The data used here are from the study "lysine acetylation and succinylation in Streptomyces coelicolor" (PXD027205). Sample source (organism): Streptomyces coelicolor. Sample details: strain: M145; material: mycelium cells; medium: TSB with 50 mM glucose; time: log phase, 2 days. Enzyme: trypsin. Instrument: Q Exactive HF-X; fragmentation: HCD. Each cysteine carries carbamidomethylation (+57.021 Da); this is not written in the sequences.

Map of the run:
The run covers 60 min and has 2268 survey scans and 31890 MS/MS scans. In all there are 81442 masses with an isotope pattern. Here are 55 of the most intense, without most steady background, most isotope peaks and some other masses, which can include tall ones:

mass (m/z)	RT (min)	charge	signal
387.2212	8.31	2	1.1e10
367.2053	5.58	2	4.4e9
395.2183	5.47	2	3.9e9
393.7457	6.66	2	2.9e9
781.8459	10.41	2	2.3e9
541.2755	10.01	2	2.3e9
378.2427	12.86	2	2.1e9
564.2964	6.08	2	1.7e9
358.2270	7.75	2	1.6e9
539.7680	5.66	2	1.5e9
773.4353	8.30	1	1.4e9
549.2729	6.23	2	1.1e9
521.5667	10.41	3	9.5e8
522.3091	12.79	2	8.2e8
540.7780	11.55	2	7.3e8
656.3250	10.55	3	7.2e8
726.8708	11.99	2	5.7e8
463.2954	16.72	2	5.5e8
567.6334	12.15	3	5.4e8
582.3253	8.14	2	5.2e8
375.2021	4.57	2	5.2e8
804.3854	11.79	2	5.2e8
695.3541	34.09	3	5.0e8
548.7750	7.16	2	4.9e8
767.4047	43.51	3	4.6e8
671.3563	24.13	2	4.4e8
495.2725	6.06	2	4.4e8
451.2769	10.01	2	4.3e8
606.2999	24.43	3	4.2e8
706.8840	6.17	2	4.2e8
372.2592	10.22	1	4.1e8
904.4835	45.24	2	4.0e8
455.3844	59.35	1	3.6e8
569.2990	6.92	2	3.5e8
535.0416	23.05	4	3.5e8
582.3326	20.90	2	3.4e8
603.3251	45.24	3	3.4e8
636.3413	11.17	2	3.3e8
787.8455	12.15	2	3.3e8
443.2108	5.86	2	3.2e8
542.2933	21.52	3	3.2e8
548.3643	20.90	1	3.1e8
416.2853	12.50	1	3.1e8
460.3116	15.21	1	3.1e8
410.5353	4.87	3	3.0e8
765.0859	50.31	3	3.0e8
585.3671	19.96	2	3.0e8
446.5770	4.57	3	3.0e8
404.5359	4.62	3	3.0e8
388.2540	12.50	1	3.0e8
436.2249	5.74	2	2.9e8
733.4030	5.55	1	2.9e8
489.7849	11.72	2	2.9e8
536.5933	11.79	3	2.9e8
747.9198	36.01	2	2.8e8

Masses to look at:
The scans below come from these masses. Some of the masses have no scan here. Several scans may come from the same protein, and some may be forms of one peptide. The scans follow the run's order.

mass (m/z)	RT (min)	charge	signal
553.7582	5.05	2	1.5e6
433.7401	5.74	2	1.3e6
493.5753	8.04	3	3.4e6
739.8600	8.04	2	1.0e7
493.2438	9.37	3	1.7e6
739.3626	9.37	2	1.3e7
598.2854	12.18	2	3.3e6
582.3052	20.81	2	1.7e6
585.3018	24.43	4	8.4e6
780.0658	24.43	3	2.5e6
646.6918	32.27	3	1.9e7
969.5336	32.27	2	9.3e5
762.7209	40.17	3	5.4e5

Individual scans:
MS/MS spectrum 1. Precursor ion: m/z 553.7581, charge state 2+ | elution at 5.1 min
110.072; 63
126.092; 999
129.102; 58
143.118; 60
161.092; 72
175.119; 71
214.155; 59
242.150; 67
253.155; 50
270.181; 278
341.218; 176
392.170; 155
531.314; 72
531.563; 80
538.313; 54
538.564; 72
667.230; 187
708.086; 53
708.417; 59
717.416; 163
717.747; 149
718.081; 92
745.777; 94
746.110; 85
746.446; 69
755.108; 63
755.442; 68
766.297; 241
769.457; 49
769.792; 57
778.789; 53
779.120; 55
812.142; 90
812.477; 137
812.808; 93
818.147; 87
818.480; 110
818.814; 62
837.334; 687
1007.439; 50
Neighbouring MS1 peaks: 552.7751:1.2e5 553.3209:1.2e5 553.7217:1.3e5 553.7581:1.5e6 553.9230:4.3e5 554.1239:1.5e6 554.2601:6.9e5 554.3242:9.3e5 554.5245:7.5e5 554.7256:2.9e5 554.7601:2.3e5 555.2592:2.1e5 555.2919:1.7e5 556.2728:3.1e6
Annotated peaks: y1 +R (175.119), y3 +CG (392.170), y5 +CD (667.230), y6 +V (766.297), y7 +A (837.334), y8 +K(ac) (1007.439), b2 +VK(ac) (270.181), b3 +A (341.218), b2-NH3 (253.155), immonium K(ac)-NH3 (126.092), immonium K(ac) (143.118)
Top hit: VK(ac)AVCDCGR [high, 99%]

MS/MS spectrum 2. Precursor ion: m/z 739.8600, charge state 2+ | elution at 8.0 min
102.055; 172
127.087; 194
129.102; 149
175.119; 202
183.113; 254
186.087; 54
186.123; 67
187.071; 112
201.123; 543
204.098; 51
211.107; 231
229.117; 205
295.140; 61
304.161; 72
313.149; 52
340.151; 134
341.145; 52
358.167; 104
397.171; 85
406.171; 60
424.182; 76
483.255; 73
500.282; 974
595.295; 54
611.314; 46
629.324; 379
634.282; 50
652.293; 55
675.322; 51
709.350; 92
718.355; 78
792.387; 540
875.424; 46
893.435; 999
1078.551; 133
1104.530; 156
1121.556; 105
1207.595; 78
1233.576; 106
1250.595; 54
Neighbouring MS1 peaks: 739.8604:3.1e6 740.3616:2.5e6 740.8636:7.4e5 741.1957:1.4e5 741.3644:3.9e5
Annotated peaks: y1 +R (175.119), y2 +E (304.161), y4 +PV (500.282), y5 +E (629.324), y6 +Y (792.387), y7 +T (893.435), y9 +GK(carb) (1121.556), y10 +E (1250.595), b2 +EV (229.117), y4-NH3 (483.255), y5-H2O (611.314), y7-H2O (875.424), y9-NH3 (1104.530), y10-NH3 (1233.576), b2-H2O (211.107), b3-H2O (340.151), b4-H2O (397.171), a1 (102.055), a2 (201.123), EG internal (187.071)
Top hit: EVEGK(carb)TYEPVER [fairly high, 90%]

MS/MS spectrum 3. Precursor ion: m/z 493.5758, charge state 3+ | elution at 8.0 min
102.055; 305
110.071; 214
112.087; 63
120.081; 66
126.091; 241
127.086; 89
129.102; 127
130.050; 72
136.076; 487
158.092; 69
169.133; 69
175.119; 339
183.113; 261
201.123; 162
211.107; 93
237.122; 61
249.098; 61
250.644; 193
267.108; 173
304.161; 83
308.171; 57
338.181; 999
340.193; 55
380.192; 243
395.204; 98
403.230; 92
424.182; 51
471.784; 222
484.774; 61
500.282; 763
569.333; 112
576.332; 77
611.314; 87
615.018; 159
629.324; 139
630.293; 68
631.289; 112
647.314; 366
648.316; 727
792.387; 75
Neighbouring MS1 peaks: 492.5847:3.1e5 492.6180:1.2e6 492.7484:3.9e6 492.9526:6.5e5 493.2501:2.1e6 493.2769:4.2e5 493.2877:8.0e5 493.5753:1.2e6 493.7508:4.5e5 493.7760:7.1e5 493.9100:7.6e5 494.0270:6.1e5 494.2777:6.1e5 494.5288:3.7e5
Annotated peaks: y1 +R (175.119), y2 +E (304.161), y3 +V (403.230), y4 +P (500.282), y4 2+ (250.644), y5 +E (629.324), y6 +Y (792.387), y1-NH3 (158.092), y5-H2O (611.314), b2-H2O (211.107), a1 (102.055), a2 (201.123), immonium R-NH3 (112.087), immonium K(ac)-NH3 (126.091), immonium Y (136.076)
Top hit: EVEGK(ac)TYEPVER with an M+1 precursor [fairly high, 90%]

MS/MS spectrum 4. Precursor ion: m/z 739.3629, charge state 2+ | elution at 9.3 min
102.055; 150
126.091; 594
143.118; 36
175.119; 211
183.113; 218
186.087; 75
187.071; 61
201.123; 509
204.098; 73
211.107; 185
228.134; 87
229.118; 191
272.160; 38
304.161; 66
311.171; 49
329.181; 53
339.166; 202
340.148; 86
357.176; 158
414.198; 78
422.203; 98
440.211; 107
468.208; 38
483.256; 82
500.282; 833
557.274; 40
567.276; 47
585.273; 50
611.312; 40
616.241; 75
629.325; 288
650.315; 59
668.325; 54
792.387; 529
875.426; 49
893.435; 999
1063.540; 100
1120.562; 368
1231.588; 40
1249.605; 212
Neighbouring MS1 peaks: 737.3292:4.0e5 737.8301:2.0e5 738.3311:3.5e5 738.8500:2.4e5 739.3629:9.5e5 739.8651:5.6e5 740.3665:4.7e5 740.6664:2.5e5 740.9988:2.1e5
Against scan 2, the neutral mass is about 0.99 Da lighter. Shared peaks include scan 2's b2, y1, y2, y4, y5, y6 and y7. Shifted by that mass: that scan's y9 to 1120.562, y10 to 1249.605.
Annotated peaks: y1 +R (175.119), y2 +E (304.161), y4 +PV (500.282), y5 +E (629.325), y6 +Y (792.387), y7 +T (893.435), y8 +K(ac) (1063.540), y9 +G (1120.562), y10 +E (1249.605), b2 +EV (229.118), y4-NH3 (483.256), y5-H2O (611.312), y7-H2O (875.426), y10-H2O (1231.588), b2-H2O (211.107), b3-H2O (340.148), b5-H2O (567.276), b6-H2O (668.325), a1 (102.055), a2 (201.123), EG internal (187.071), GK(ac) internal (228.134), K(ac)T internal (272.160), GK(ac)T-H2O internal (311.171), GK(ac)T internal (329.181), EGK(ac)-H2O internal (339.166), EGK(ac) internal (357.176), immonium K(ac)-NH3 (126.091), immonium K(ac) (143.118)
Top hit: EVEGK(ac)TYEPVER [high, 99%]

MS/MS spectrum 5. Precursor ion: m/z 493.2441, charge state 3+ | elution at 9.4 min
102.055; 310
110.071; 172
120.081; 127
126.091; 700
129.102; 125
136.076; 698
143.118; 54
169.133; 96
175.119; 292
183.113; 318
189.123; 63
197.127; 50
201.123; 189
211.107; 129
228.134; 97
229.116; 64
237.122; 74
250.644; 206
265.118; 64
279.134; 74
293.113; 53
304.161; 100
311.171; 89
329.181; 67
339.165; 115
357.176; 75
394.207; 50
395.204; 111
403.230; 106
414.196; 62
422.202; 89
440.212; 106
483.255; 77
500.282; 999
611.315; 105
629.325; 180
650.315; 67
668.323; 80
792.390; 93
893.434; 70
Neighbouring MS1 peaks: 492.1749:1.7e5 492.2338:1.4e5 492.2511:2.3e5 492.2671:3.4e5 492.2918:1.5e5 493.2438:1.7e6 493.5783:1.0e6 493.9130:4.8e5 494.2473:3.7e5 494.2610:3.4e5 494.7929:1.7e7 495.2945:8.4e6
The same neutral mass as scan 4, at another charge and at about the same time. Shared peaks include scan 4's b2, y1, y2, y4, y5, y6 and y7.
Annotated peaks: y1 +R (175.119), y2 +E (304.161), y3 +V (403.230), y4 +P (500.282), y4 2+ (250.644), y5 +E (629.325), y6 +Y (792.390), y7 +T (893.434), b2 +EV (229.116), y4-NH3 (483.255), y5-H2O (611.315), b2-H2O (211.107), b6-H2O (668.323), a1 (102.055), a2 (201.123), PV-CO internal (169.133), PV internal (197.127), GK(ac) internal (228.134), TY-CO internal (237.122), TY internal (265.118), YE internal (293.113), GK(ac)T-H2O internal (311.171), GK(ac)T internal (329.181), EGK(ac)-H2O internal (339.165), EGK(ac) internal (357.176), immonium K(ac)-NH3 (126.091), immonium Y (136.076), immonium K(ac) (143.118)
Top hit: EVEGK(ac)TYEPVER [high, 99%]

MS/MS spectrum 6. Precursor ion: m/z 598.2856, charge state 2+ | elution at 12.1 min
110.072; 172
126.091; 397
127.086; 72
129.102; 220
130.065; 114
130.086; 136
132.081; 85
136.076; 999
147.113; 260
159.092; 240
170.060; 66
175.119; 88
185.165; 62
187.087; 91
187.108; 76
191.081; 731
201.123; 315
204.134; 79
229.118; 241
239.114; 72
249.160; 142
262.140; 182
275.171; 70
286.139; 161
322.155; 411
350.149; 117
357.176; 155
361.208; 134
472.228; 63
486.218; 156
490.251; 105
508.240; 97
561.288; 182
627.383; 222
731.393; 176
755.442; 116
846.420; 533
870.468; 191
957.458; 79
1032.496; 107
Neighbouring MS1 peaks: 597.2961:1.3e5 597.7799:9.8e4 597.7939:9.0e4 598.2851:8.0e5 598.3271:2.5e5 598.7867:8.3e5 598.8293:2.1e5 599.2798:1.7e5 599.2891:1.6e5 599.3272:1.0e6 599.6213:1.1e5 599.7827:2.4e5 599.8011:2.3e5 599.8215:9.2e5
Annotated peaks: y1 +K (147.113), y2 +D (262.140), y3 +V (361.208), y4 +E (490.251), y5 +A (561.288), y6 +K(ac) (731.393), y7 +D (846.420), y8 +W (1032.496), b2 +YW (350.149), y1-H2O (129.102), y1-NH3 (130.086), y8-NH3 2+ (508.240), a2 (322.155), EV-CO internal (201.123), EV internal (229.118), DK(ac) internal (286.139), DK(ac)A internal (357.176), DK(ac)AE internal (486.218), immonium K(ac)-NH3 (126.091), immonium Y (136.076), immonium W (159.092)
Top hit: YWDK(ac)AEVDK [high, 99%]

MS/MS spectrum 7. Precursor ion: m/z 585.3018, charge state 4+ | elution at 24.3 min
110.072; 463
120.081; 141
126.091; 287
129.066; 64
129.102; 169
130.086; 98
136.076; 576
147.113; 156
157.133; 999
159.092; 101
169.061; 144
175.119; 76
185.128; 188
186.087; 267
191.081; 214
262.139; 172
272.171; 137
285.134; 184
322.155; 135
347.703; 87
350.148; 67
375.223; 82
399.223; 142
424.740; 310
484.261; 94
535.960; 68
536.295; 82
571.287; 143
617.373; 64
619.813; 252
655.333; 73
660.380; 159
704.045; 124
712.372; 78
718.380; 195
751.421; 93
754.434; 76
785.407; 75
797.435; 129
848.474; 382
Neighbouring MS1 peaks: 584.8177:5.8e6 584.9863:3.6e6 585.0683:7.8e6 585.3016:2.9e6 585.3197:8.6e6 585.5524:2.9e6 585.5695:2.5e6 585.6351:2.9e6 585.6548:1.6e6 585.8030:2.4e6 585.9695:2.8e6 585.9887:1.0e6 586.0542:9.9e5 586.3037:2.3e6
Annotated peaks: y1 +R (175.119), y4 +HTA (484.261), y6 2+ +PL (347.703), y7 +G (751.421), y8 +P (848.474), y8 2+ (424.740), b2 +YW (350.148), a2 (322.155), immonium H (110.072), immonium K(ac)-NH3 (126.091), immonium Y (136.076), immonium W (159.092)
Top hit: YWDK(ac)AEVDKEAIPGPLHTAR [medium, 65%]; YWDKAEVDK(ac)EAIPGPLHTAR [very low, 25%]

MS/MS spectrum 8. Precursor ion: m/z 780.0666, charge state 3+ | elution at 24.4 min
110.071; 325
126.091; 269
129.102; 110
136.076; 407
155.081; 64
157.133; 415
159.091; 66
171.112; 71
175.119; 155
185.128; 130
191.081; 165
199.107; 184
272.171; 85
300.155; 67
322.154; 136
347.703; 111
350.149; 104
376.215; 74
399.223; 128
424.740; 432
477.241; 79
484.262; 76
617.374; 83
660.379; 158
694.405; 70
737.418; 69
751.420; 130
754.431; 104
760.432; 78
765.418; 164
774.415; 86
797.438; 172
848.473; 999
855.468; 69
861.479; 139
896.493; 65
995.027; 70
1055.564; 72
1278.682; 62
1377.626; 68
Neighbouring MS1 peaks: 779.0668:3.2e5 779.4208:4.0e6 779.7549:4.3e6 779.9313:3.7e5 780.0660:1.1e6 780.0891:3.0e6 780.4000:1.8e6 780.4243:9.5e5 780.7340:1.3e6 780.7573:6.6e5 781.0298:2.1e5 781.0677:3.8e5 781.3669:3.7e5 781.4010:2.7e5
Annotated peaks: y1 +R (175.119), y4 +HTA (484.262), y6 +PL (694.405), y6 2+ (347.703), y7 +G (751.420), y7 2+ (376.215), y8 +P (848.473), y8 2+ (424.740), y18 2+ (995.027), b2 +YW (350.149), b11 (1377.626), a2 (322.154), PG internal (155.081), AI-CO internal (157.133), AI internal (185.128), K(ac)E internal (300.155), immonium H (110.071), immonium K(ac)-NH3 (126.091), immonium Y (136.076), immonium W (159.091)
Top hit: YWDKAEVDK(ac)EAIPGPLHTAR [low, 45%]; YWDK(ac)AEVDKEAIPGPLHTAR [low, 45%]

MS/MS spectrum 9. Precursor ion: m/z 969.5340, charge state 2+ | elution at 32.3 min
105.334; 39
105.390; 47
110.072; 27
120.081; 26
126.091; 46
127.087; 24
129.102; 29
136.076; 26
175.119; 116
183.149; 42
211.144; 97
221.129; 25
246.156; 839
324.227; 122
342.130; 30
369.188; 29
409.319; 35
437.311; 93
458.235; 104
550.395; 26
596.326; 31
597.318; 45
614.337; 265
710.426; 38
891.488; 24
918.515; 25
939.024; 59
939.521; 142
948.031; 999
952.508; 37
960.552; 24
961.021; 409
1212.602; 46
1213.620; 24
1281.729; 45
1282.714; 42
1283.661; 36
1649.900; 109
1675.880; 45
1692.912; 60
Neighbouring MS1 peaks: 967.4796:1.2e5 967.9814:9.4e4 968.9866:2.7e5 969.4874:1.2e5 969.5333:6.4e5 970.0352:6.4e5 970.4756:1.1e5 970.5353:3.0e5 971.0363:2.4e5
Annotated peaks: y1 +R (175.119), y2 +A (246.156), y4 +PD (458.235), y5 +R (614.337), b2 +LP (211.144), b3 +I (324.227), b4 +I (437.311), b5 +L (550.395), b6 +C (710.426), b14 (1692.912), y5-H2O (596.326), b14-NH3 (1675.880), a2 (183.149), a4 (409.319), precursor-NH3 2+ (961.021), DRP internal (369.188)
Top hit: LPIILCINK(carb)TDRPDAR [medium, 75%]; another sequence or form [very low, 25%]

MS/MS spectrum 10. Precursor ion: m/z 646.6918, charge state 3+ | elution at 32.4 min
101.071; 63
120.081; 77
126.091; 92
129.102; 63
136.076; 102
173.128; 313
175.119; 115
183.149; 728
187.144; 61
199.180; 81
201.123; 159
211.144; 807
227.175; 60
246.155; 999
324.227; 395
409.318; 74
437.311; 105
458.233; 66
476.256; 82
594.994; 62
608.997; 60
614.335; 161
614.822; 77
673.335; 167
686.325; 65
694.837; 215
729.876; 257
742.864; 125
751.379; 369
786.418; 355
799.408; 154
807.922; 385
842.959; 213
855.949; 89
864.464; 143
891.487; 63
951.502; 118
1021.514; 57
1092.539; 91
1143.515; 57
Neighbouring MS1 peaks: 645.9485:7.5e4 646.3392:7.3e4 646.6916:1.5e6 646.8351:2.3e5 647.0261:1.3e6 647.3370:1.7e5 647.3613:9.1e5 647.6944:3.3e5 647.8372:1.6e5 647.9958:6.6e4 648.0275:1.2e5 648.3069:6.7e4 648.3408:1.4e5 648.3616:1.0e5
Annotated peaks: y1 +R (175.119), y2 +A (246.155), y4 +PD (458.233), y5 +R (614.335), y10 2+ (614.822), y11 2+ +C (694.837), y12 2+ +L (751.379), y13 2+ +I (807.922), y14 2+ +I (864.464), y15 3+ +P (608.997), b2 +LP (211.144), b3 +I (324.227), b4 +I (437.311), y11-NH3 2+ (686.325), y12-NH3 2+ (742.864), y13-NH3 2+ (799.408), y14-NH3 2+ (855.949), a2 (183.149), a4 (409.318), II-CO internal (199.180), II internal (227.175)
Top hit: LPIILCINK(carb)TDRPDAR [medium, 80%]; another sequence or form [very low, 20%]

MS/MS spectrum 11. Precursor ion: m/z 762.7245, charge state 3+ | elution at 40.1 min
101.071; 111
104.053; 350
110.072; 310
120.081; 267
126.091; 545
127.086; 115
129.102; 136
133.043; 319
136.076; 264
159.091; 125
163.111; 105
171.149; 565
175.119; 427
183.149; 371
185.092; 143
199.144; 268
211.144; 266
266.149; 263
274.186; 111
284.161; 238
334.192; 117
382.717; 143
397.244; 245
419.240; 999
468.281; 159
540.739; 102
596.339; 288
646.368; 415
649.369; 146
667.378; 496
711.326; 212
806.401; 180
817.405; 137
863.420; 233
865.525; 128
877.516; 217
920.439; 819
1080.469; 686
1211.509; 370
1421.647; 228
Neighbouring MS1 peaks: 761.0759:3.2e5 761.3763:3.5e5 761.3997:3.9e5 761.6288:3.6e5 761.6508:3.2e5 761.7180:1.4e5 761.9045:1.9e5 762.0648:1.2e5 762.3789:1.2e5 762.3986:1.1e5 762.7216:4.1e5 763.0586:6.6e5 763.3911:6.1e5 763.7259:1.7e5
Annotated peaks: y1 +R (175.119), y3 +PF (419.240), y5 +GK(ac) (646.368), y6 +C (806.401), y7 +G (863.420), y8 +G (920.439), y9 +C (1080.469), y9 2+ (540.739), y10 +M (1211.509), y12 +PI (1421.647), y12 2+ (711.326), b2 +VV (199.144), a2 (171.149), PI-CO internal (183.149), PS internal (185.092), PI internal (211.144), VPS-H2O internal (266.149), VPS internal (284.161), PSVL internal (397.244), PSVLA internal (468.281), PSVLAQ internal (596.339), immonium Q (101.071), immonium M (104.053), immonium F (120.081), immonium K(ac)-NH3 (126.091), immonium C(cam) (133.043)
Top hit: VVPSVLAQAPIMCGGCGK(ac)PFR [high, 99%]

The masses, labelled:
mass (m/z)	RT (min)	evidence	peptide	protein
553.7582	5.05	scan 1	VK(ac)AVCDCGR	Uncharacterized protein (O69878)
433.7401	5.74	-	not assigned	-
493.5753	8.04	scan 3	EVEGK(ac)TYEPVER with an M+1 precursor	bipA
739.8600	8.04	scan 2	EVEGK(carb)TYEPVER	bipA
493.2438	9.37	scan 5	EVEGK(ac)TYEPVER	bipA
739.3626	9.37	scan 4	EVEGK(ac)TYEPVER	bipA
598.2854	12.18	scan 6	YWDK(ac)AEVDK	bkdB1
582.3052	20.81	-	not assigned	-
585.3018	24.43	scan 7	YWDK(ac)AEVDKEAIPGPLHTAR (site uncertain)	bkdB1
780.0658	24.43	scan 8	YWDKAEVDK(ac)EAIPGPLHTAR (site uncertain)	bkdB1
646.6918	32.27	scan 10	LPIILCINK(carb)TDRPDAR (uncertain)	bipA, if the peptide is right
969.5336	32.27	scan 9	LPIILCINK(carb)TDRPDAR (uncertain)	bipA, if the peptide is right
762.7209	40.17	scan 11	VVPSVLAQAPIMCGGCGK(ac)PFR	Uncharacterized protein (O69878)

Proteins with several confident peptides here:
- Scans 1 and 11: 2 peptides of Uncharacterized protein (SCO5590, O69878). These scans cover residues 156-164 and 168-188 of its 198 residues.
- Scans 6, 7 and 8: 2 peptides of Branched-chain alpha keto acid dehydrogenase E1 beta subunit (bkdB1, Q9XA61). These scans cover residues 179-198 of its 326 residues.